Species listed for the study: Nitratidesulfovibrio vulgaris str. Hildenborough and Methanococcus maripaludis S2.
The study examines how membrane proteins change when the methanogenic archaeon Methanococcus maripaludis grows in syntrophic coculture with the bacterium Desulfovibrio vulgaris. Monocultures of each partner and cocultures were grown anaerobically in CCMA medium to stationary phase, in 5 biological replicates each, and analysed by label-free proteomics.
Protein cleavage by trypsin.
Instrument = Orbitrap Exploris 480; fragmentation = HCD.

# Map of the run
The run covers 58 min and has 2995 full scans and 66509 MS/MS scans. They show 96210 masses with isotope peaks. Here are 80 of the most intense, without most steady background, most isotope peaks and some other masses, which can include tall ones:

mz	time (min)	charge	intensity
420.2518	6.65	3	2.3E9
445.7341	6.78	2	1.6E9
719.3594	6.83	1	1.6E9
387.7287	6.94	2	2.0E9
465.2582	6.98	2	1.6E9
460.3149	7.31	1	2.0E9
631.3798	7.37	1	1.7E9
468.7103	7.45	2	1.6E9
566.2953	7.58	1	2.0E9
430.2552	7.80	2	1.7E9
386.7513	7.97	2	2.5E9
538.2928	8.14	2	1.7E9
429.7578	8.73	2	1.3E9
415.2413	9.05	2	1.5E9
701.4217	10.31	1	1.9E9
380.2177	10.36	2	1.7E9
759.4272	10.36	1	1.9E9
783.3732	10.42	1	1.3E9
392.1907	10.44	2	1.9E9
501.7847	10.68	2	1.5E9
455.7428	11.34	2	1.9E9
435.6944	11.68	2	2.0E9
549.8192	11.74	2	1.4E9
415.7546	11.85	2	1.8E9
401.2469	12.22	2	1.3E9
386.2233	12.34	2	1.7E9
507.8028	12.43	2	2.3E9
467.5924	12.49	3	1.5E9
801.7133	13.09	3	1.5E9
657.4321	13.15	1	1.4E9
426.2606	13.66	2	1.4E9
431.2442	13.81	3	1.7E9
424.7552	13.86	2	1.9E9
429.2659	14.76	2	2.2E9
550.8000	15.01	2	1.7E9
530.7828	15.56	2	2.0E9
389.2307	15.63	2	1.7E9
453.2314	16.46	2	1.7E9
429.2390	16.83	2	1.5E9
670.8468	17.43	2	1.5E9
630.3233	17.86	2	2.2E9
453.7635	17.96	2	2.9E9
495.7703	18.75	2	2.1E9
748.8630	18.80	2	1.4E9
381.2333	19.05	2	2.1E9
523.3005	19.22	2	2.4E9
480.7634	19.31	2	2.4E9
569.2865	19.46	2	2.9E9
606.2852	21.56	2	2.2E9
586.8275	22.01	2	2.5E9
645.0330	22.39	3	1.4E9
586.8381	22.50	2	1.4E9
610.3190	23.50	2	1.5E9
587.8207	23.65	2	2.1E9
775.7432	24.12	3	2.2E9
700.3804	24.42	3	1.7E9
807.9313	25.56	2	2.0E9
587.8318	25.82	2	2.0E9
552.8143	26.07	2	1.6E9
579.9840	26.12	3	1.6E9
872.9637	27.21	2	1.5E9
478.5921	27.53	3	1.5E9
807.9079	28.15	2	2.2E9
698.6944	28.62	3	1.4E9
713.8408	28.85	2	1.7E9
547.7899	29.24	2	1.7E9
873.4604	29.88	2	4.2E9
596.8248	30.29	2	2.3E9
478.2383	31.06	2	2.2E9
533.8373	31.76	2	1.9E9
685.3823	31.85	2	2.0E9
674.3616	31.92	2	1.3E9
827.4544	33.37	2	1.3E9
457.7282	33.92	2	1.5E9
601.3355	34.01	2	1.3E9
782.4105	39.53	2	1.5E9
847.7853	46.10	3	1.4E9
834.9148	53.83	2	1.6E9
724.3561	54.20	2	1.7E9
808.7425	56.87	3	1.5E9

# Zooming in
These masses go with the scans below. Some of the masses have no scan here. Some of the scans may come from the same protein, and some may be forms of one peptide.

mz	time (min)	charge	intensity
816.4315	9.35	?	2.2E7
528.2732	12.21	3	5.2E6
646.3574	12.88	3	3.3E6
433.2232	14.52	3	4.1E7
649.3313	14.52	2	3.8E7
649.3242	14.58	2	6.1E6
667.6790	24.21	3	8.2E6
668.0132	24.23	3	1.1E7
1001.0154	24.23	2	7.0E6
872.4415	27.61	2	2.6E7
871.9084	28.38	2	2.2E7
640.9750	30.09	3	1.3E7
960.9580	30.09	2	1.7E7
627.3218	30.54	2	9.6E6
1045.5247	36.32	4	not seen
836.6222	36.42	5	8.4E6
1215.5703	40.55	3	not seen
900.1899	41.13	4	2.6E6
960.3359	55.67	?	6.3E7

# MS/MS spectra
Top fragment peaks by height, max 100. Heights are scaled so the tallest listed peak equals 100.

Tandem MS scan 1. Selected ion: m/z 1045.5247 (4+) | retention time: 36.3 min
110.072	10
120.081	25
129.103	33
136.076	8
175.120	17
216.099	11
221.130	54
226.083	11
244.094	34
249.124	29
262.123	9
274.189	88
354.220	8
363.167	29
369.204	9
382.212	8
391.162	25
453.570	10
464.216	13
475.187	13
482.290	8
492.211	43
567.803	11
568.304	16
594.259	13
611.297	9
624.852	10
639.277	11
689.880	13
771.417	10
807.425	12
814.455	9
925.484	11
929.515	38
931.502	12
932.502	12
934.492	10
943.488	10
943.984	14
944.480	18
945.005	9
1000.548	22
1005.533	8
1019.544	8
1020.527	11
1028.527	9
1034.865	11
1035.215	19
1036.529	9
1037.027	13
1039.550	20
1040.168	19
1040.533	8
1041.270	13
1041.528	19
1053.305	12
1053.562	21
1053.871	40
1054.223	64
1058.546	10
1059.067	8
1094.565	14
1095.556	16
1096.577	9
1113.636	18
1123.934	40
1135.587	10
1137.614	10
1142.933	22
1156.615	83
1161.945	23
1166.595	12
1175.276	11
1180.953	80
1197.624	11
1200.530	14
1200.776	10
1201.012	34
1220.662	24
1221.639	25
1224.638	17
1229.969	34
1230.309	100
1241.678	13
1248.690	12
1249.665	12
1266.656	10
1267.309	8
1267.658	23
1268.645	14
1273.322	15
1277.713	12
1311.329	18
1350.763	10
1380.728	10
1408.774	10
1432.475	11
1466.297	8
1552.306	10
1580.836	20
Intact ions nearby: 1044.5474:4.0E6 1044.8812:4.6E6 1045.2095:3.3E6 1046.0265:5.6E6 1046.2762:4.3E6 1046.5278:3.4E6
Best hit: TFNEFGGGPIGGDDDFIKPVVEFQAYHQLAPNHVLHGR, confident
Protein: Outer membrane protein assembly factor BamA (bamA, Q729H8, Nitratidesulfovibrio vulgaris)
Fragment matches: imm H = 110.072 | imm F = 120.081 | imm Y = 136.076 | y1 = 175.120 | a2 = 221.130 | b2 = 249.124 | b3 = 363.167 | y3 = 369.204 | internal-FNE = 391.162 | a4 = 464.216 | b4-NH3 = 475.187 | y4 = 482.290 | b4 = 492.211 | b5 = 639.277 | y12 2+ = 689.880 | y13 2+ = 771.417 | y8 = 929.515 | y16 2+ = 944.480 | y9 = 1000.548 | y27 3+ = 1034.865 | parent-NH3 4+ = 1041.270 | parent-NH3 4+ 13C = 1041.528 | y28 3+ = 1053.871 | y18 2+ = 1058.546 | y10 = 1113.636 | y30 3+ = 1123.934 | y31 3+ = 1142.933 | y20 2+ = 1156.615 | y32 3+ = 1161.945 | y33 3+ = 1180.953 | y21 2+ = 1220.662 | y34 3+ = 1229.969 | y34 3+ 13C = 1230.309 | y11 = 1241.678 | y23 2+ = 1350.763

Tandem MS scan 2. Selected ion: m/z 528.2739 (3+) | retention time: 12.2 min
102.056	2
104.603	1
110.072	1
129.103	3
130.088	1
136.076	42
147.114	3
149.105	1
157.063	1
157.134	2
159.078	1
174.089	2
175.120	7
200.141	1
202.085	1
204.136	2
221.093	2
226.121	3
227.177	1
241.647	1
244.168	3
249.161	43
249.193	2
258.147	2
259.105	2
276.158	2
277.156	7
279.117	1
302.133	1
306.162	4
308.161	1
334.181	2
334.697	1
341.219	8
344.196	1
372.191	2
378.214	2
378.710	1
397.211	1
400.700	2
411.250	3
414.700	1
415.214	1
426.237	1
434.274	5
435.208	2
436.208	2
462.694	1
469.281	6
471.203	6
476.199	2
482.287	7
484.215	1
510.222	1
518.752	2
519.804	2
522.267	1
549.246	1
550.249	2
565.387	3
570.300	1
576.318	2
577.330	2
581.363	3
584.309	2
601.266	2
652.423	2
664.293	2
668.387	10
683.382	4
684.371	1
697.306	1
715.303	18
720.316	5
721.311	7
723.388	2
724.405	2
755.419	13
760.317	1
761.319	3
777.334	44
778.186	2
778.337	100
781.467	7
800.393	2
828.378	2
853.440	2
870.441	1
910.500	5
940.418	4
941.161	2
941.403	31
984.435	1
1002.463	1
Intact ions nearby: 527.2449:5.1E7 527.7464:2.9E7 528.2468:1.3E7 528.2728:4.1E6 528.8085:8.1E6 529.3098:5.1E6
Best hit: EREGENISSVAHVR, confident
Protein: Outer membrane protein assembly factor BamA (bamA, Q729H8, Nitratidesulfovibrio vulgaris)
Fragment matches: a1 = 102.056 | imm H = 110.072 | y1 = 175.120 | y4 2+ = 241.647 | y6 2+ = 334.697 | y7 2+ = 378.214 | y3 = 411.250 | b7 2+ = 414.700 | y8-NH3 2+ = 426.237 | y4 = 482.287 | parent-H2O 3+ = 522.267 | y5 = 581.363 | b5 = 601.266 | y6 = 668.387 | b6-H2O = 697.306 | b6 = 715.303 | y7 = 755.419 | a7 = 800.393 | b7 = 828.378 | b9-H2O = 984.435 | b9 = 1002.463
Probable co-eluting peptide: LYGGNNEMR, 2+, precursor 527.25. Ions: b2 = 277.156 | y2 = 306.162 | b3 = 334.181 | y3 = 435.208 | y4 = 549.246 | y6 = 720.316 | y7 = 777.334

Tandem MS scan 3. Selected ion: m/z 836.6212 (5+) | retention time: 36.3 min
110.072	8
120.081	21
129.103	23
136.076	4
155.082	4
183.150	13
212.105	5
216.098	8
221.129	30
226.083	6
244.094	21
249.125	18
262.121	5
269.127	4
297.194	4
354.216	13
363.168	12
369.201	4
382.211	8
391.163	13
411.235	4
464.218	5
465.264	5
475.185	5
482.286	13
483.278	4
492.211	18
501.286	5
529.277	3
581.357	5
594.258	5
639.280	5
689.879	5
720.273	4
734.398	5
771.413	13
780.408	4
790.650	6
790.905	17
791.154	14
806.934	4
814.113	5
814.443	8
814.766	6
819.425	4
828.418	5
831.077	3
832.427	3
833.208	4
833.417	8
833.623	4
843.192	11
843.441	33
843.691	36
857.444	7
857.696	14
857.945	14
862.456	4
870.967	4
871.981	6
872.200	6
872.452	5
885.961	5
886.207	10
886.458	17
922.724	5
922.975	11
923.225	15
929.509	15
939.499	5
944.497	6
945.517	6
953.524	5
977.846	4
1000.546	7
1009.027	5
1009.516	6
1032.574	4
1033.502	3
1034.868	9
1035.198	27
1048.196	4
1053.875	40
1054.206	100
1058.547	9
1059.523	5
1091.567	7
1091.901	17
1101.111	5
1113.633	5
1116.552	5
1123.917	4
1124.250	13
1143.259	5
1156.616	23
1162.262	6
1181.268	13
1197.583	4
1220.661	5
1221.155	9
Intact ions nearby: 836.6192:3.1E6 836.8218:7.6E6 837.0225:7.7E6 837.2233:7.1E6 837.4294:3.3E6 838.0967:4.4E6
Same neutral mass as scan 1, at another charge and at about the same time. Recurring here: that scan's y13 2+, y16 2+, y18 2+, y20 2+, y21 2+, y27 3+, y28 3+ and y30 3+.
Best hit: TFNEFGGGPIGGDDDFIKPVVEFQAYHQLAPNHVLHGR, confident
Protein: Outer membrane protein assembly factor BamA (bamA, Q729H8, Nitratidesulfovibrio vulgaris)
Fragment matches: imm H = 110.072 | imm F = 120.081 | imm Y = 136.076 | internal-GGP = 212.105 | a2 = 221.129 | b2 = 249.125 | internal-FGG = 262.121 | internal-GGGP = 269.127 | b3 = 363.168 | y3 = 369.201 | internal-FNE = 391.163 | a4 = 464.218 | y8 2+ = 465.264 | b4-NH3 = 475.185 | y4 = 482.286 | b4 = 492.211 | y5 = 581.357 | b5 = 639.280 | y12 2+ = 689.879 | y13 2+ = 771.413 | y14 2+ = 806.934 | y21 3+ = 814.113 | y21 3+ 13C = 814.443 | parent-NH3 5+ = 833.208 | y15-NH3 2+ = 862.456 | y15 2+ = 870.967 | y8 = 929.509 | y16 2+ = 944.497 | y9 = 1000.546 | y17 2+ = 1009.027 | y27 3+ = 1034.868 | y27 3+ 13C = 1035.198 | y28 3+ = 1053.875 | y28 3+ 13C = 1054.206 | y18 2+ = 1058.547 | y29 3+ = 1091.567 | y29 3+ 13C = 1091.901 | y10 = 1113.633 | b31 3+ = 1116.552 | y30 3+ = 1123.917 | y30 3+ 13C = 1124.250 | y20 2+ = 1156.616 | y21 2+ = 1220.661 | y21 2+ 13C = 1221.155

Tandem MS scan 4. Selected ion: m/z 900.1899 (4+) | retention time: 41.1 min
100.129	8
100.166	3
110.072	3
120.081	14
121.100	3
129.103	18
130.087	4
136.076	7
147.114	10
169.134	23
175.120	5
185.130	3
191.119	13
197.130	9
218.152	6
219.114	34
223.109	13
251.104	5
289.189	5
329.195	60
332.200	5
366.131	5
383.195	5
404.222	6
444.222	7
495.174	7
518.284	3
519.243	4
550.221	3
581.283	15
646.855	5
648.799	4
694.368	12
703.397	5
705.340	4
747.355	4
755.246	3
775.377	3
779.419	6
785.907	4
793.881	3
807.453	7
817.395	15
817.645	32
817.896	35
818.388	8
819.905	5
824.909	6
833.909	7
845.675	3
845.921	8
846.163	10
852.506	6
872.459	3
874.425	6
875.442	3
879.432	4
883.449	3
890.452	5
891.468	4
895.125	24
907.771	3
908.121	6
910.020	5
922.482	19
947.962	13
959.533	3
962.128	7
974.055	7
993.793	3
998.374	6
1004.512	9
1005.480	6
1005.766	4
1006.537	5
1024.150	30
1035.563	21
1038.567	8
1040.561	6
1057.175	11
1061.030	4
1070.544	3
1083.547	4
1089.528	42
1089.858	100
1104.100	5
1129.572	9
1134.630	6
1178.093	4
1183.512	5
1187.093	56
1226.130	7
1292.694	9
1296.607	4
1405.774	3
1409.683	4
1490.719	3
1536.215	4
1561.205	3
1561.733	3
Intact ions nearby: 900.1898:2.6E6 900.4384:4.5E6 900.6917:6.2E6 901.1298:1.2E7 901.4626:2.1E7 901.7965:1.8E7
Best hit: FALPVGEYSTVGWGYRLDRYELYDIDDDAAK, fairly confident
Protein: Outer membrane protein assembly factor BamA (bamA, Q729H8, Nitratidesulfovibrio vulgaris)
Fragment matches: imm F = 120.081 | y1-H2O = 129.103 | y1-NH3 = 130.087 | imm Y = 136.076 | y1 = 147.114 | a2 = 191.119 | y2 = 218.152 | b2 = 219.114 | y3 = 289.189 | b3 = 332.200 | internal-PVGE = 383.195 | y4 = 404.222 | y5 = 519.243 | y7 = 747.355 | y13 2+ = 793.881 | y28 4+ = 817.395 | y28 4+ 13C = 817.645 | y28 4+ 13C2 = 817.896 | b16-H2O 2+ = 883.449 | y23 3+ = 907.771 | y24 3+ = 962.128 | y26 3+ = 1024.150 | y27 3+ = 1057.175 | y28 3+ = 1089.528 | y28 3+ 13C = 1089.858
Probable co-eluting peptide: SYDEMEKDGKILGTVIDILHDPGR, 3+, precursor 901.13. Ions: y1 = 175.120 | b2 = 251.104 | y3 = 329.195 | b3 = 366.131 | y4 = 444.222 | b4 = 495.174 | y5 = 581.283 | y6 = 694.368 | y7 = 807.453 | y8 = 922.482 | y9 = 1035.563 | y10 = 1134.630 | b12 = 1409.683

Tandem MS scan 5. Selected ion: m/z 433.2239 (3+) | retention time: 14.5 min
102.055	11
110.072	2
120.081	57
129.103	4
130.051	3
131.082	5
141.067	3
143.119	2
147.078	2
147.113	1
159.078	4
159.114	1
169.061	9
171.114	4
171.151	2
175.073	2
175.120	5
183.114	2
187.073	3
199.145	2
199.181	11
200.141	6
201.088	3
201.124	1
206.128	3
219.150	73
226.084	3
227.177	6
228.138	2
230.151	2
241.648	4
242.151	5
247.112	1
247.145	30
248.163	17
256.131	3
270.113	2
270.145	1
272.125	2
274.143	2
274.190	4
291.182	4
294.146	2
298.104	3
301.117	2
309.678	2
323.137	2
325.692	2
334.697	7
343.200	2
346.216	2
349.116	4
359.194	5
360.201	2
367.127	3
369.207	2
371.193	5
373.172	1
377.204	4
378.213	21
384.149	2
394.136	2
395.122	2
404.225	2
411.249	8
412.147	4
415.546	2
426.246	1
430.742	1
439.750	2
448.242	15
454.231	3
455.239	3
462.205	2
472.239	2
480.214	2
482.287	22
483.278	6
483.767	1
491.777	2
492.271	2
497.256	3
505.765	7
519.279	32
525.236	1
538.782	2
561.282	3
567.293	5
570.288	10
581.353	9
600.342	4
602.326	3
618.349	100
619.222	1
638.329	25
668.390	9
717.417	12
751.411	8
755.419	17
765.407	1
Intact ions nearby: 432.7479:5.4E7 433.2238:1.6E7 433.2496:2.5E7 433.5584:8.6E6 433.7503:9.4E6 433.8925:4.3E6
Compared with scan 2, this peptide measures about 285.15 Da lighter. Recurring here: scan 2's y3, y4, y4 2+, y5, y6, y6 2+, y7 and y7 2+.
Best hit: EGENISSVAHVR, confident
Protein: Outer membrane protein assembly factor BamA (bamA, Q729H8, Nitratidesulfovibrio vulgaris)
Fragment matches: a1 = 102.055 | imm H = 110.072 | a2 = 159.078 | b2-H2O = 169.061 | y1 = 175.120 | b2 = 187.073 | y3 2+ = 206.128 | y4 2+ = 241.648 | internal-SSV-H2O = 256.131 | internal-SSV = 274.143 | y2 = 274.190 | y5 2+ = 291.182 | b3-H2O = 298.104 | internal-GEN = 301.117 | y6-H2O 2+ = 325.692 | y6 2+ = 334.697 | y7-H2O 2+ = 369.207 | y7 2+ = 378.213 | y3 = 411.249 | b4-H2O = 412.147 | y8-NH3 2+ = 426.246 | y4 = 482.287 | y9 2+ = 491.777 | b5-H2O = 525.236 | y5 = 581.353 | y6 = 668.390 | y7 = 755.419
Probable co-eluting peptide: FVVAAETK, 2+, precursor 432.75. Ions: y1 = 147.113 | b2 = 247.145 | y2 = 248.163 | b3 = 346.216 | y3 = 377.204 | y4 = 448.242 | y5 = 519.279 | y6 = 618.349 | y7 = 717.417

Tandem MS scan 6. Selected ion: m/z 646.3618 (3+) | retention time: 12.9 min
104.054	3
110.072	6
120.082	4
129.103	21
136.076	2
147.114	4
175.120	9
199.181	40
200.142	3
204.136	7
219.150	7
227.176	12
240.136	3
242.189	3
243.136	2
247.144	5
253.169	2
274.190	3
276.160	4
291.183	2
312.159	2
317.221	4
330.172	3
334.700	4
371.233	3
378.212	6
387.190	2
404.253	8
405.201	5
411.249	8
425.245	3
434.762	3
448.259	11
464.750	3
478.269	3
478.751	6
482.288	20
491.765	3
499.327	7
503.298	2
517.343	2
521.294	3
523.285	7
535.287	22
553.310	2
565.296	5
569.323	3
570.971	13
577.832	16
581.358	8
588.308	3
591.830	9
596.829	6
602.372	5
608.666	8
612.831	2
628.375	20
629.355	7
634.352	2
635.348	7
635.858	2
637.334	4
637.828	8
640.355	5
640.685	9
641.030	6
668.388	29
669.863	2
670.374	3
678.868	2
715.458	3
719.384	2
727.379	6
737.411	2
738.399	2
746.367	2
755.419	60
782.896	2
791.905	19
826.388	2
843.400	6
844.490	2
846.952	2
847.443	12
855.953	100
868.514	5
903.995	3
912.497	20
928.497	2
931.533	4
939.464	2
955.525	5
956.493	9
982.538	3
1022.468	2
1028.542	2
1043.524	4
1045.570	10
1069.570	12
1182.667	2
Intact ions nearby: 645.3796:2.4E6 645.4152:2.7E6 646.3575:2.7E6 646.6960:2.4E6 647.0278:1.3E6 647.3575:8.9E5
Against scan 2, this peptide measures about 354.26 Da heavier. Shared peaks include scan 2's y1, y3, y4, y5, y6, y6 2+, y7 and y7 2+. Moved by the same mass, divided by the ion's charge: that scan's b5 to 955.525 (b8 here), b6 to 1069.570 (b9 here), b7 to 1182.667 (b10 here), b7 2+ to 591.830 (b10 2+ here).
Best hit: IIKEREGENISSVAHVR, confident
Protein: Outer membrane protein assembly factor BamA (bamA, Q729H8, Nitratidesulfovibrio vulgaris)
Fragment matches: imm H = 110.072 | y1 = 175.120 | a2 = 199.181 | b2 = 227.176 | internal-IK = 242.189 | y2 = 274.190 | y5 2+ = 291.183 | y6 2+ = 334.700 | internal-IKE = 371.233 | y7 2+ = 378.212 | y3 = 411.249 | y8 2+ = 434.762 | b8 2+ = 478.269 | y4 = 482.288 | b9 2+ = 535.287 | y15 3+ = 570.971 | y5 = 581.358 | b10 2+ = 591.830 | y16 3+ = 608.666 | b11 2+ = 635.348 | parent-H2O 3+ = 640.355 | parent-NH3 3+ = 640.685 | y6 = 668.388 | b12-H2O 2+ = 669.863 | b12 2+ = 678.868 | b13-H2O 2+ = 719.384 | y13 2+ = 727.379 | y7-H2O = 737.411 | y7-NH3 = 738.399 | y7 = 755.419 | y14-H2O 2+ = 782.896 | y14 2+ = 791.905 | y15-H2O 2+ = 846.952 | y15-NH3 2+ = 847.443 | y15 2+ = 855.953 | y8 = 868.514 | y16-NH3 2+ = 903.995 | y16 2+ = 912.497 | b8 = 955.525 | y9 = 982.538 | b9 = 1069.570 | b10 = 1182.667

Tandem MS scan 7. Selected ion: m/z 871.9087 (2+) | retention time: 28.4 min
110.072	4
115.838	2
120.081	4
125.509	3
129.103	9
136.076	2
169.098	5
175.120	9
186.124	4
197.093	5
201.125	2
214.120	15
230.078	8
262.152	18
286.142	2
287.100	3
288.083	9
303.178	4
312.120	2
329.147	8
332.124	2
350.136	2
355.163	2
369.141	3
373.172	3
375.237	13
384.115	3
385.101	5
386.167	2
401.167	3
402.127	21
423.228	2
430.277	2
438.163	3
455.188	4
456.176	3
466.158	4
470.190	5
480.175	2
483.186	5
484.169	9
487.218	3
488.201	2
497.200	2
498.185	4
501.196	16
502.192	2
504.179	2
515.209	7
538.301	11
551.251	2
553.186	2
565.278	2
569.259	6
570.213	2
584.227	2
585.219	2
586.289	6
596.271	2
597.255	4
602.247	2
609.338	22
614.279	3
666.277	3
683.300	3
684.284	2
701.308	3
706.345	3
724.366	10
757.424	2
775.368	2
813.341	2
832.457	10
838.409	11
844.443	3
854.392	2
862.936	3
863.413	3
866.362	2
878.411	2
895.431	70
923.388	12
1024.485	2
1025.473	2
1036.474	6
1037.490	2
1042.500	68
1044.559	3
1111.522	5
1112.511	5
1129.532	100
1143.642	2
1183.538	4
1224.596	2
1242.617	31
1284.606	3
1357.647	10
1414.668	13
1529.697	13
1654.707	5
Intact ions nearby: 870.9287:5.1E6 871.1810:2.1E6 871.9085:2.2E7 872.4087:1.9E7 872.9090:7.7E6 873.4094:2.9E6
Best hit: VNDGDLSFGNDAYISR, confident
Protein: Outer membrane protein assembly factor BamA (bamA, Q729H8, Nitratidesulfovibrio vulgaris)
Fragment matches: imm F = 120.081 | imm Y = 136.076 | y1 = 175.120 | a2 = 186.124 | b2-NH3 = 197.093 | internal-LS = 201.125 | b2 = 214.120 | internal-ND = 230.078 | y2 = 262.152 | internal-GDL = 286.142 | internal-NDG = 287.100 | internal-DGD = 288.083 | b3-NH3 = 312.120 | b3 = 329.147 | internal-DAY = 350.136 | b4-NH3 = 369.141 | internal-GDLS = 373.172 | y3 = 375.237 | b4 = 386.167 | internal-DGDL = 401.167 | internal-NDGD = 402.127 | b5-H2O = 483.186 | b5-NH3 = 484.169 | b5 = 501.196 | y4 = 538.301 | a6 = 586.289 | b6-H2O = 596.271 | b6-NH3 = 597.255 | y5 = 609.338 | b6 = 614.279 | b7-H2O = 683.300 | b7-NH3 = 684.284 | b7 = 701.308 | y6 = 724.366 | y7 = 838.409 | y8-NH3 = 878.411 | y8 = 895.431 | y9-H2O = 1024.485 | y9-NH3 = 1025.473 | y9 = 1042.500 | y10-H2O = 1111.522 | y10-NH3 = 1112.511 | y10 = 1129.532 | y11-H2O = 1224.596 | y11 = 1242.617 | y12 = 1357.647 | y13 = 1414.668 | y14 = 1529.697
Probable co-eluting peptide: ATNGDTFLGGEDFDQR, 2+, precursor 871.89. Ions: y2 = 303.178 | y4 = 565.278 | y7 = 866.362 | y8 = 923.388 | y9 = 1036.474 | y10 = 1183.538

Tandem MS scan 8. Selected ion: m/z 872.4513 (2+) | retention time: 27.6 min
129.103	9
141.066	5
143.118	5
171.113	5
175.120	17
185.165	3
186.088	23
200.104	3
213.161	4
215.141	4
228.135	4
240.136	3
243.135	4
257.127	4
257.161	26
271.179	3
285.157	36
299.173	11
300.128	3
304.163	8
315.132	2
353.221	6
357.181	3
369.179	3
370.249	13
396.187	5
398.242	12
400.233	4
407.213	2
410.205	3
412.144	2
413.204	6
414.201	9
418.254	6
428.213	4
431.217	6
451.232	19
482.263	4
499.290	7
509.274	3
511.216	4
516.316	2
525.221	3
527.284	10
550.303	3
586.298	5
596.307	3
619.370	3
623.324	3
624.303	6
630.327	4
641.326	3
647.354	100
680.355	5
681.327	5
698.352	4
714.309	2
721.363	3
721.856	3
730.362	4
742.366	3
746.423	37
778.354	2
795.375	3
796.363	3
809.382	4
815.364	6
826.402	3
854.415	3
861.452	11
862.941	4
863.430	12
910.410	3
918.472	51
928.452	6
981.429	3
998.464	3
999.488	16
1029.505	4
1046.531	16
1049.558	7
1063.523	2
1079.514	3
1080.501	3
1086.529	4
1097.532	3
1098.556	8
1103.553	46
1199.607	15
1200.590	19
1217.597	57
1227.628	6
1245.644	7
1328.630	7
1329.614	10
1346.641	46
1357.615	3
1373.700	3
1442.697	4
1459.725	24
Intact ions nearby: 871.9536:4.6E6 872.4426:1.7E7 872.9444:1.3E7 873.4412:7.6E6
Best hit: GGAVLENGQGDVPVFER, fairly confident
Protein: Outer membrane protein assembly factor BamA (bamA, Q729H8, Nitratidesulfovibrio vulgaris)
Fragment matches: internal-AV-CO = 143.118 | internal-AV = 171.113 | y1 = 175.120 | internal-VL-CO = 185.165 | b3 = 186.088 | internal-VL = 213.161 | internal-LE-CO = 215.141 | internal-GAV = 228.135 | internal-LE = 243.135 | a4 = 257.161 | b4 = 285.157 | y2 = 304.163 | internal-LEN = 357.181 | internal-GDVP = 369.179 | a5 = 370.249 | b5 = 398.242 | internal-LENG = 414.201 | y3 = 451.232 | a6 = 499.290 | b6-H2O = 509.274 | b6 = 527.284 | y4 = 550.303 | b7-H2O = 623.324 | b7-NH3 = 624.303 | y5-NH3 = 630.327 | b7 = 641.326 | y5 = 647.354 | b8-NH3 = 681.327 | b8 = 698.352 | y13-H2O 2+ = 721.363 | y13-NH3 2+ = 721.856 | y13 2+ = 730.362 | y6 = 746.423 | b9-NH3 = 809.382 | b9 = 826.402 | y7 = 861.452 | parent-H2O 2+ = 863.430 | y8 = 918.472 | b11-NH3 = 981.429 | b11 = 998.464 | y9-NH3 = 1029.505 | y9 = 1046.531 | b12-H2O = 1079.514 | b12-NH3 = 1080.501 | y10-NH3 = 1086.529 | b12 = 1097.532 | y10 = 1103.553 | y11 = 1217.597 | y12-H2O = 1328.630 | y12-NH3 = 1329.614 | y12 = 1346.641 | y13-NH3 = 1442.697 | y13 = 1459.725
Probable co-eluting peptide: MKFLVVDDDFDSRR, 2+, precursor 871.93. Ions: b3 = 407.213 | y3 = 418.254 | b5 = 619.370 | y5 = 680.355 | y6 = 795.375 | y7 = 910.410 | b9 = 1063.523

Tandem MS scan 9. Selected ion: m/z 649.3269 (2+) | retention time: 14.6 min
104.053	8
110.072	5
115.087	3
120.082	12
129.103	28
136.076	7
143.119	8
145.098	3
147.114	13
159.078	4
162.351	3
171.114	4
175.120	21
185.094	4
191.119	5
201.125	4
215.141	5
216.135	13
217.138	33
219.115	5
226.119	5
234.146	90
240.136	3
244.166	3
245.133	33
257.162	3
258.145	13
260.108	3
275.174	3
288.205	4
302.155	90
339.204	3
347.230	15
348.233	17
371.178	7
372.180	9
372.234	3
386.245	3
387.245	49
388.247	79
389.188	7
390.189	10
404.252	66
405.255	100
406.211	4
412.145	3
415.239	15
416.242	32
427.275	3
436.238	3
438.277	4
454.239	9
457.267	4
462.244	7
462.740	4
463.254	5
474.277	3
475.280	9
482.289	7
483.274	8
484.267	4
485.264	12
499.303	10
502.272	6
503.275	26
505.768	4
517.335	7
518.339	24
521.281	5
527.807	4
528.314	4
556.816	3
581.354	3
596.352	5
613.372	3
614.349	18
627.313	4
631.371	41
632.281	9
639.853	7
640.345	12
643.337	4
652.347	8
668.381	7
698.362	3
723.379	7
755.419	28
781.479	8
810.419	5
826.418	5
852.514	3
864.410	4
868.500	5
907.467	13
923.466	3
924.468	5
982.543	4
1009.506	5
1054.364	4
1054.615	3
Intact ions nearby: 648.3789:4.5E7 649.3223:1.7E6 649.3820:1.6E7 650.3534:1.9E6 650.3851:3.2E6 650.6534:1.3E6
The same neutral mass as scan 5, at another charge and at about the same time. Recurring here: scan 5's y1, y4, y5, y6 and y7.
Best hit: EGENISSVAHVR, fairly confident
Protein: Outer membrane protein assembly factor BamA (bamA, Q729H8, Nitratidesulfovibrio vulgaris)
Fragment matches: imm H = 110.072 | a2 = 159.078 | y1 = 175.120 | y2-NH3 = 257.162 | b4-H2O = 412.145 | y4 = 482.289 | y5 = 581.354 | y6 = 668.381 | y7 = 755.419 | y8 = 868.500 | y9 = 982.543

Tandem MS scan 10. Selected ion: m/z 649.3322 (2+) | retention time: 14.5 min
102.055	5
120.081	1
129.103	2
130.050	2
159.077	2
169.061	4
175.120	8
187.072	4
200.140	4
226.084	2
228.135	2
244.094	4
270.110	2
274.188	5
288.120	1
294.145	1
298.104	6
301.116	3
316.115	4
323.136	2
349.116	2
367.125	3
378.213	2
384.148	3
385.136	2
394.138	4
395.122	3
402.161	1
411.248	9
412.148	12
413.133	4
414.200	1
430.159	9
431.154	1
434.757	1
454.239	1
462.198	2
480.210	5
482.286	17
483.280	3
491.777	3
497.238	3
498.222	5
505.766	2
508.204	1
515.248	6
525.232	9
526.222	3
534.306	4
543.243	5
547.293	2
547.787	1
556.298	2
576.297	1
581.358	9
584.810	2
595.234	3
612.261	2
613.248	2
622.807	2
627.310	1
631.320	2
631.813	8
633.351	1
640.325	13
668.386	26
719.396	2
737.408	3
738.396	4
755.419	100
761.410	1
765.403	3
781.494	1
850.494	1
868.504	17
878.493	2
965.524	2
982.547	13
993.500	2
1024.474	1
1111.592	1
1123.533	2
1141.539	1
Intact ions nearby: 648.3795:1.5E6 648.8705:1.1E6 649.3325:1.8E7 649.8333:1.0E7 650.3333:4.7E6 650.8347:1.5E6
The same neutral mass as scan 5, in a different charge state and at about the same time. The peaks in common include that scan's y2, y3, y4, y5, y6, y7, y7 2+ and y9 2+.
Best hit: EGENISSVAHVR, confident
Protein: Outer membrane protein assembly factor BamA (bamA, Q729H8, Nitratidesulfovibrio vulgaris)
Fragment matches: a1 = 102.055 | a2 = 159.077 | b2-H2O = 169.061 | y1 = 175.120 | b2 = 187.072 | internal-NI-CO = 200.140 | internal-EN-H2O = 226.084 | internal-NI = 228.135 | internal-EN = 244.094 | y2 = 274.188 | a3 = 288.120 | b3-H2O = 298.104 | internal-GEN = 301.116 | b3 = 316.115 | y7 2+ = 378.213 | a4 = 402.161 | y3 = 411.248 | b4-H2O = 412.148 | b4-NH3 = 413.133 | internal-GENI = 414.200 | b4 = 430.159 | y8 2+ = 434.757 | y4 = 482.286 | y9 2+ = 491.777 | a5 = 515.248 | b5-H2O = 525.232 | b5-NH3 = 526.222 | b5 = 543.243 | y10-H2O 2+ = 547.293 | y10-NH3 2+ = 547.787 | y10 2+ = 556.298 | y11-NH3 2+ = 576.297 | y5 = 581.358 | y11 2+ = 584.810 | b6-H2O = 612.261 | b6-NH3 = 613.248 | parent-H2O 2+ = 640.325 | y6 = 668.386 | y7-H2O = 737.408 | y7-NH3 = 738.396 | y7 = 755.419 | y8-H2O = 850.494 | y8 = 868.504 | y9-NH3 = 965.524 | y9 = 982.547 | b10 = 1024.474 | y10 = 1111.592 | b11 = 1123.533

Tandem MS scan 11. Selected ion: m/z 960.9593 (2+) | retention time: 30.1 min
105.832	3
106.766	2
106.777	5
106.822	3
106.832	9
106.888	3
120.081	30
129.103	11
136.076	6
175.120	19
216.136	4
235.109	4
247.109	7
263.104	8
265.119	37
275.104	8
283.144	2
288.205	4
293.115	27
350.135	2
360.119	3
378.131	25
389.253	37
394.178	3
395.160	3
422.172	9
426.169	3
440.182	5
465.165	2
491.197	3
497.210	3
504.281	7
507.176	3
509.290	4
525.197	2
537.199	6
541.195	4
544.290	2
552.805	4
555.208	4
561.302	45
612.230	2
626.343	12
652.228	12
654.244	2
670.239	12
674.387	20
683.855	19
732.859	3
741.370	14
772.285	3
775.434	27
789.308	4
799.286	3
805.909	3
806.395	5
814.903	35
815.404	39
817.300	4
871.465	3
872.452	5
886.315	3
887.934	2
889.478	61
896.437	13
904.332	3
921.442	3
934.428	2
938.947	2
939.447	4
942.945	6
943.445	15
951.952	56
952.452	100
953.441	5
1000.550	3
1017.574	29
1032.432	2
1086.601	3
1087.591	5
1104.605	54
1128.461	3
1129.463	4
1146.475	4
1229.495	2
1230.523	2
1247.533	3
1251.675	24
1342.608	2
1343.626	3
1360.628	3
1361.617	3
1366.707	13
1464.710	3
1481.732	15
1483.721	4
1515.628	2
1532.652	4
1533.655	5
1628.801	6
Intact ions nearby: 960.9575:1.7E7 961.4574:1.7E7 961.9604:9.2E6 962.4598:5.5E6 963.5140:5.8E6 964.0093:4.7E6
Best hit: EYFDDFSKNTIGDTIR, confident
Protein: Outer membrane protein assembly factor BamA (bamA, Q729H8, Nitratidesulfovibrio vulgaris)
Fragment matches: imm F = 120.081 | imm Y = 136.076 | y1 = 175.120 | internal-SK = 216.136 | internal-FS = 235.109 | internal-FD = 263.104 | a2 = 265.119 | b2-H2O = 275.104 | y2 = 288.205 | b2 = 293.115 | internal-DFS = 350.135 | internal-FDD = 378.131 | y3 = 389.253 | b3-H2O = 422.172 | internal-YFD = 426.169 | b3 = 440.182 | internal-DDFS = 465.165 | y4 = 504.281 | y9 2+ = 509.290 | internal-FDDF = 525.197 | b4-H2O = 537.199 | internal-YFDD = 541.195 | y10-NH3 2+ = 544.290 | y10 2+ = 552.805 | b4 = 555.208 | y5 = 561.302 | y11 2+ = 626.343 | b5-H2O = 652.228 | b5 = 670.239 | y6 = 674.387 | y12 2+ = 683.855 | y13-NH3 2+ = 732.859 | y13 2+ = 741.370 | y7 = 775.434 | y14-NH3 2+ = 806.395 | y14 2+ = 814.903 | y14 2+ 13C = 815.404 | y8-H2O = 871.465 | y8-NH3 = 872.452 | y8 = 889.478 | y15 2+ = 896.437 | b7 = 904.332 | parent-H2O 2+ = 951.952 | parent-NH3 2+ = 952.452 | y9-NH3 = 1000.550 | y9 = 1017.574 | b8 = 1032.432 | y10-H2O = 1086.601 | y10 = 1104.605 | b9-H2O = 1128.461 | b9-NH3 = 1129.463 | b9 = 1146.475 | b10 = 1247.533 | y11 = 1251.675 | b11-H2O = 1342.608 | y12 = 1366.707 | y13-NH3 = 1464.710 | y13 = 1481.732 | b13-NH3 = 1515.628 | b13 = 1532.652 | b13 13C = 1533.655 | y14 = 1628.801

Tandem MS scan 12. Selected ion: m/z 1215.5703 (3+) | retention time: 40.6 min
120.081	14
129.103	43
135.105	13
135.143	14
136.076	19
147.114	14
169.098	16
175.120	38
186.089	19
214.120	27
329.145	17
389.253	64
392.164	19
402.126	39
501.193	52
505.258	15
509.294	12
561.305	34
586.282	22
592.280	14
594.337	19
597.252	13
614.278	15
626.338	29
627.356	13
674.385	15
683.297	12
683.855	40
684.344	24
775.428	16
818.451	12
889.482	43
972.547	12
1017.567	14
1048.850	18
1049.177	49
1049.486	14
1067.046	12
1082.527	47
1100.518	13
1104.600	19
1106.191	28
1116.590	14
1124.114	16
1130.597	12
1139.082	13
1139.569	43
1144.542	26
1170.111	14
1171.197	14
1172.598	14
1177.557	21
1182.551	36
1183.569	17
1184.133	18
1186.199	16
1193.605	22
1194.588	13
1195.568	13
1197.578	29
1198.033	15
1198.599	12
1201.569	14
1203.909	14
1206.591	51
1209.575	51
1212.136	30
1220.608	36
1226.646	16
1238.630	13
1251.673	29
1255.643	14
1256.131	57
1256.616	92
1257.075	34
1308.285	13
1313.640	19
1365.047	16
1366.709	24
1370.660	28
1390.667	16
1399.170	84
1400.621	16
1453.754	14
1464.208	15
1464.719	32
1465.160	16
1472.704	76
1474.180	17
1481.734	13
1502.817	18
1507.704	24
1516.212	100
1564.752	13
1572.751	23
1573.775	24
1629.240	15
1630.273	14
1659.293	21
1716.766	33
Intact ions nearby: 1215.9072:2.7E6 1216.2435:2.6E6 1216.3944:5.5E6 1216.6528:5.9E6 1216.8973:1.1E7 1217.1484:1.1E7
Compared with scan 11, this peptide measures about 1723.79 Da heavier. Shared peaks include scan 11's y9, y9 2+, y10, y11, y11 2+, y12, y12 2+ and y13.
Best hit: VNDGDLSFGNDAYISREYFDDFSKNTIGDTIR, confident
Protein: Outer membrane protein assembly factor BamA (bamA, Q729H8, Nitratidesulfovibrio vulgaris)
Fragment matches: imm F = 120.081 | imm Y = 136.076 | y1 = 175.120 | b2 = 214.120 | b3 = 329.145 | y3 = 389.253 | internal-NDGD = 402.126 | b5 = 501.193 | y9 2+ = 509.294 | y5 = 561.305 | b6-NH3 = 597.252 | b6 = 614.278 | y11 2+ = 626.338 | y6 = 674.385 | b7-H2O = 683.297 | y12 2+ = 683.855 | y7 = 775.428 | y8 = 889.482 | y9 = 1017.567 | y18 2+ = 1082.527 | y10 = 1104.600 | y29 3+ = 1106.191 | y19 2+ = 1139.082 | y31 3+ = 1182.551 | parent-H2O 3+ = 1209.575 | y20 2+ = 1220.608 | y11 = 1251.673 | y21 2+ = 1256.131 | y22 2+ = 1313.640 | y12 = 1366.709 | y23 2+ = 1370.660 | y24-NH3 2+ = 1390.667 | y24 2+ = 1399.170 | y25-NH3 2+ = 1464.208 | y13-NH3 = 1464.719 | y25 2+ = 1472.704 | y13 = 1481.734 | y26-NH3 2+ = 1507.704 | y26 2+ = 1516.212 | y27 2+ = 1572.751 | y28 2+ = 1630.273

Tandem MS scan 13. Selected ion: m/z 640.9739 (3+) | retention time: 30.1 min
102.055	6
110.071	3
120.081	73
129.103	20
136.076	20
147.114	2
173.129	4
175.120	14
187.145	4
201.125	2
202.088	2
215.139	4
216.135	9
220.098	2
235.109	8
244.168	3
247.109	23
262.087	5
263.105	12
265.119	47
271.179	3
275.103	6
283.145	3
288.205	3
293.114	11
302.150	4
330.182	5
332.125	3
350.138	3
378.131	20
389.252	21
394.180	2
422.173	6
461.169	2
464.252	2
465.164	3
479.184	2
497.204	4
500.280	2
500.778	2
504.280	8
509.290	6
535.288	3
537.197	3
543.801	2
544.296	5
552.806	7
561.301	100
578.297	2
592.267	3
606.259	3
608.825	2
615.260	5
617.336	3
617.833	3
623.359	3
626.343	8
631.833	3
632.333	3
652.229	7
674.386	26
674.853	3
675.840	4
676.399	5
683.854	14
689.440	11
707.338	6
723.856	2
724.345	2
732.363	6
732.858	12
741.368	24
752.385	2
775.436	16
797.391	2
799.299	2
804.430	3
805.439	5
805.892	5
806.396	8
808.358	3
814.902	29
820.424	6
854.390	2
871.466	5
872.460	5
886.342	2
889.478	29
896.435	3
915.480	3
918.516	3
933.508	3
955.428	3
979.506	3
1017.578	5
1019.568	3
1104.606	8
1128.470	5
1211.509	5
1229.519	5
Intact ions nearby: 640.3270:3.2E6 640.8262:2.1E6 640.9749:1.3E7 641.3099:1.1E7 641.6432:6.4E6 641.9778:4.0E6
Same neutral mass as scan 11, in a different charge state and at about the same time. The peaks in common include scan 11's y9 2+, y10, y10 2+, y11 2+, y12 2+, y13 2+, y14 2+ and y15 2+.
Best hit: EYFDDFSKNTIGDTIR, confident
Protein: Outer membrane protein assembly factor BamA (bamA, Q729H8, Nitratidesulfovibrio vulgaris)
Fragment matches: a1 = 102.055 | imm F = 120.081 | imm Y = 136.076 | y1 = 175.120 | internal-TI-CO = 187.145 | internal-TI = 215.139 | internal-SK = 216.135 | internal-FS = 235.109 | internal-FD = 263.105 | a2 = 265.119 | y2-NH3 = 271.179 | b2-H2O = 275.103 | y2 = 288.205 | b2 = 293.114 | internal-DFS-H2O = 332.125 | internal-DFS = 350.138 | internal-FDD = 378.131 | y3 = 389.252 | b3-H2O = 422.173 | internal-DDFS = 465.164 | y9-H2O 2+ = 500.280 | y9-NH3 2+ = 500.778 | y4 = 504.280 | y9 2+ = 509.290 | b4-H2O = 537.197 | y10-H2O 2+ = 543.801 | y10-NH3 2+ = 544.296 | y10 2+ = 552.806 | y5 = 561.301 | b10-H2O 2+ = 615.260 | y11-H2O 2+ = 617.336 | y11-NH3 2+ = 617.833 | y11 2+ = 626.343 | b5-H2O = 652.229 | y6 = 674.386 | y12-H2O 2+ = 674.853 | y12 2+ = 683.854 | y13-H2O 2+ = 732.363 | y13-NH3 2+ = 732.858 | y13 2+ = 741.368 | y7 = 775.436 | b6-H2O = 799.299 | y14-H2O 2+ = 805.892 | y14-NH3 2+ = 806.396 | b14-H2O 2+ = 808.358 | y14 2+ = 814.902 | y8-H2O = 871.466 | y8 = 889.478 | y15 2+ = 896.435 | y9 = 1017.578 | y10 = 1104.606 | b9-H2O = 1128.470 | b10-H2O = 1229.519

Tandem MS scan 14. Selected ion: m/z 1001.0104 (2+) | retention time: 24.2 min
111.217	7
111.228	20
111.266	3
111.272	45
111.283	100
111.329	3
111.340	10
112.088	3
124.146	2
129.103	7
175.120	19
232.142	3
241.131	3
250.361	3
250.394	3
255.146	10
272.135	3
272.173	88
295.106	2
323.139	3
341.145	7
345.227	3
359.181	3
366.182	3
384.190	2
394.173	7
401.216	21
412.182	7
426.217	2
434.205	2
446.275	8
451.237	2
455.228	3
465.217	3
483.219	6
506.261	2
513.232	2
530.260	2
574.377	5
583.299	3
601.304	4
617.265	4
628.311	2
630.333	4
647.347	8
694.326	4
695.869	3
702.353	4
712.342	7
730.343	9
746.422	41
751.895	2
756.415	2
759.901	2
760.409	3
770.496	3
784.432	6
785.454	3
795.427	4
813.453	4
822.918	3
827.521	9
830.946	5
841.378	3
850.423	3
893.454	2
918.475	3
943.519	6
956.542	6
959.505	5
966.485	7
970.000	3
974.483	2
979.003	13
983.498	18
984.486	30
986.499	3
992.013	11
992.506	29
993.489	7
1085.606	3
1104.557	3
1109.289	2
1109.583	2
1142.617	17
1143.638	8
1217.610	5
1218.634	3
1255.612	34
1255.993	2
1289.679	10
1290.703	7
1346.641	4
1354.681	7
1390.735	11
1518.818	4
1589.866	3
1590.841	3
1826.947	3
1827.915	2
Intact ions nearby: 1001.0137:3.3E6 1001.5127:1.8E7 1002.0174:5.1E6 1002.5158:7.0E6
Compared with scan 8, this peptide measures about 257.12 Da heavier. The peaks in common include scan 8's y1, y3, y5, y6, y8, y11 and y12.
Best hit: TRGGAVLENGQGDVPVFER, fairly confident
Protein: Outer membrane protein assembly factor BamA (bamA, Q729H8, Nitratidesulfovibrio vulgaris)
Fragment matches: imm R-NH3 = 112.088 | y1 = 175.120 | b2-NH3 = 241.131 | b5-NH3 = 426.217 | y3-NH3 = 434.205 | y3 = 451.237 | b13 2+ = 628.311 | y5-NH3 = 630.333 | y5 = 647.347 | y6 = 746.422 | b8 = 784.432 | y8 = 918.475 | parent-H2O 2+ = 992.013 | parent-NH3 2+ = 992.506 | y11 = 1217.610 | b13 = 1255.612 | y12 = 1346.641 | b14 = 1354.681 | b18 = 1826.947

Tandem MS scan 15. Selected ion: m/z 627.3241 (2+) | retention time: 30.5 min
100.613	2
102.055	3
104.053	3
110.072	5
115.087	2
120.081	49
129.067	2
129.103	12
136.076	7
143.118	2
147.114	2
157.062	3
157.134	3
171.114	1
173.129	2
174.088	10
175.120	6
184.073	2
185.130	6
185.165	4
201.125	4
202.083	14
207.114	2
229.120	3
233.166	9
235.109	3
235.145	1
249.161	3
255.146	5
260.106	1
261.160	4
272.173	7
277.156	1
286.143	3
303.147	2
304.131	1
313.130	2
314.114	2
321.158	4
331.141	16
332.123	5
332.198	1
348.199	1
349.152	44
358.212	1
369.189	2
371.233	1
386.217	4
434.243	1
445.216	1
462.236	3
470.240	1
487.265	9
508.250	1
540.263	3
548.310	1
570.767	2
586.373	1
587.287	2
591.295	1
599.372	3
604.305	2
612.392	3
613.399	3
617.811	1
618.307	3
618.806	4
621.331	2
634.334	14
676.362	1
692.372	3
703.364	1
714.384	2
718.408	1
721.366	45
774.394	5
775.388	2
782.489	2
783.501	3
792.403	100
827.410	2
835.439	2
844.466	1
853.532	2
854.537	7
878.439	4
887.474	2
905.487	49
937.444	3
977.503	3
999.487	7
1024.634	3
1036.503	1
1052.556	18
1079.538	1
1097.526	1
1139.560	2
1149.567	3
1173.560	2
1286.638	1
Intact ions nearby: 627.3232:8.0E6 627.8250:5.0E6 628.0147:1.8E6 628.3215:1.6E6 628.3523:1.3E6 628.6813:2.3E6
Best hit: NSFIASFTNPR, confident
Protein: Outer membrane protein assembly factor BamA (bamA, Q729H8, Nitratidesulfovibrio vulgaris)
Fragment matches: imm F = 120.081 | internal-IA-CO = 157.134 | a2 = 174.088 | y1 = 175.120 | b2-H2O = 184.073 | internal-IA = 185.130 | b2 = 202.083 | internal-SF-CO = 207.114 | internal-FI-CO = 233.166 | internal-SF = 235.109 | y2-NH3 = 255.146 | internal-FI = 261.160 | y2 = 272.173 | a3 = 321.158 | b3-H2O = 331.141 | b3-NH3 = 332.123 | internal-FIA = 332.198 | b3 = 349.152 | y3-NH3 = 369.189 | y3 = 386.217 | a4 = 434.243 | b4 = 462.236 | y4-NH3 = 470.240 | y4 = 487.265 | parent-NH3 2+ = 618.806 | y5 = 634.334 | y6 = 721.366 | y7-H2O = 774.394 | y7 = 792.403 | y8-H2O = 887.474 | y8 = 905.487 | y9 = 1052.556

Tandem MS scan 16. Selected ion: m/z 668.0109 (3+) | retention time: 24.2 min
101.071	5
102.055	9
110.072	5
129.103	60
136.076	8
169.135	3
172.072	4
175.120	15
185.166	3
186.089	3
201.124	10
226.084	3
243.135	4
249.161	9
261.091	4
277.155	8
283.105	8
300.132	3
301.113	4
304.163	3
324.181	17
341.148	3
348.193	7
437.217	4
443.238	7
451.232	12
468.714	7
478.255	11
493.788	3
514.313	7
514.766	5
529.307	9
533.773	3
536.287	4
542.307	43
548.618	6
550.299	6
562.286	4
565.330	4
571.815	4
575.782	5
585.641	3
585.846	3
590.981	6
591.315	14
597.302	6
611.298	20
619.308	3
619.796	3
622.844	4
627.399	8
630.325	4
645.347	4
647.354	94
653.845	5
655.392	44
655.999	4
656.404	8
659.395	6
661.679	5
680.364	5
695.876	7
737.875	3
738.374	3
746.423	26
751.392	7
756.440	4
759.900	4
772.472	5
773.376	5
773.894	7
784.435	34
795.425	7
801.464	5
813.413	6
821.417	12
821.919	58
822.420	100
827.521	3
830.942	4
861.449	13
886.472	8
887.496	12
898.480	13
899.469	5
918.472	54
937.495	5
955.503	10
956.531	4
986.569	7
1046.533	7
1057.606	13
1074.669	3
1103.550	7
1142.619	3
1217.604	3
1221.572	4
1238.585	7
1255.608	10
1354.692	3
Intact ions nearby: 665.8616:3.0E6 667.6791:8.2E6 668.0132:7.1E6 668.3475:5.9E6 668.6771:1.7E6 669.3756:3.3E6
Best hit: TRGGAVLENGQGDVPVFER via the M+1 peak, confident
Protein: Outer membrane protein assembly factor BamA (bamA, Q729H8, Nitratidesulfovibrio vulgaris)
Fragment matches: imm Q = 101.071 | imm E = 102.055 | internal-NG = 172.072 | y1 = 175.120 | internal-GQ = 186.089 | internal-LE = 243.135 | internal-ENG-H2O = 283.105 | internal-NGQ = 300.132 | internal-ENG = 301.113 | y2 = 304.163 | y5 2+ = 324.181 | b5 = 443.238 | y3 = 451.232 | b10 2+ = 478.255 | a6 = 514.313 | y9-H2O 2+ = 514.766 | b11-NH3 2+ = 533.773 | b6 = 542.307 | y4 = 550.299 | b12-NH3 2+ = 562.286 | b13-H2O 2+ = 619.308 | b13-NH3 2+ = 619.796 | a7 = 627.399 | y5-NH3 = 630.325 | y5 = 647.354 | b7 = 655.392 | parent-H2O 3+ = 661.679 | y6 = 746.423 | a8 = 756.440 | b8 = 784.435 | y7 = 861.449 | b9 = 898.480 | y8 = 918.472 | b10-H2O = 937.495 | b10 = 955.503 | y9 = 1046.533 | y10 = 1103.550 | y11 = 1217.604 | b13-NH3 = 1238.585 | b13 = 1255.608

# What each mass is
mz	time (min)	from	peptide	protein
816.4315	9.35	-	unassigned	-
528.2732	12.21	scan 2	EREGENISSVAHVR	bamA
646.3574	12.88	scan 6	IIKEREGENISSVAHVR	bamA
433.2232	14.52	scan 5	EGENISSVAHVR	bamA
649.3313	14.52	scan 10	EGENISSVAHVR	bamA
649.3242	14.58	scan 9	EGENISSVAHVR	bamA
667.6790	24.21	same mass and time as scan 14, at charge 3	TRGGAVLENGQGDVPVFER	bamA
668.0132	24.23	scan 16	TRGGAVLENGQGDVPVFER via the M+1 peak	bamA
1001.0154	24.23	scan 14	TRGGAVLENGQGDVPVFER	bamA
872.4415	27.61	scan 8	GGAVLENGQGDVPVFER	bamA
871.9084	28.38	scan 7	VNDGDLSFGNDAYISR	bamA
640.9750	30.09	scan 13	EYFDDFSKNTIGDTIR	bamA
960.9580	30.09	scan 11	EYFDDFSKNTIGDTIR	bamA
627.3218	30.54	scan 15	NSFIASFTNPR	bamA
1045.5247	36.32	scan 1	TFNEFGGGPIGGDDDFIKPVVEFQAYHQLAPNHVLHGR	bamA
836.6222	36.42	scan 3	TFNEFGGGPIGGDDDFIKPVVEFQAYHQLAPNHVLHGR	bamA
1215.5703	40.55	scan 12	VNDGDLSFGNDAYISREYFDDFSKNTIGDTIR	bamA
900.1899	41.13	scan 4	FALPVGEYSTVGWGYRLDRYELYDIDDDAAK	bamA
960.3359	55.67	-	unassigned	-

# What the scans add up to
- Scans 1, 2, 3, 4, 5, 6, 7, 8, 9, 10, 11, 12, 13, 14, 15 and 16: 11 peptides of Outer membrane protein assembly factor BamA (bamA, Q729H8, Nitratidesulfovibrio vulgaris). These scans cover residues 505-595 and 615-671 of its 791 residues.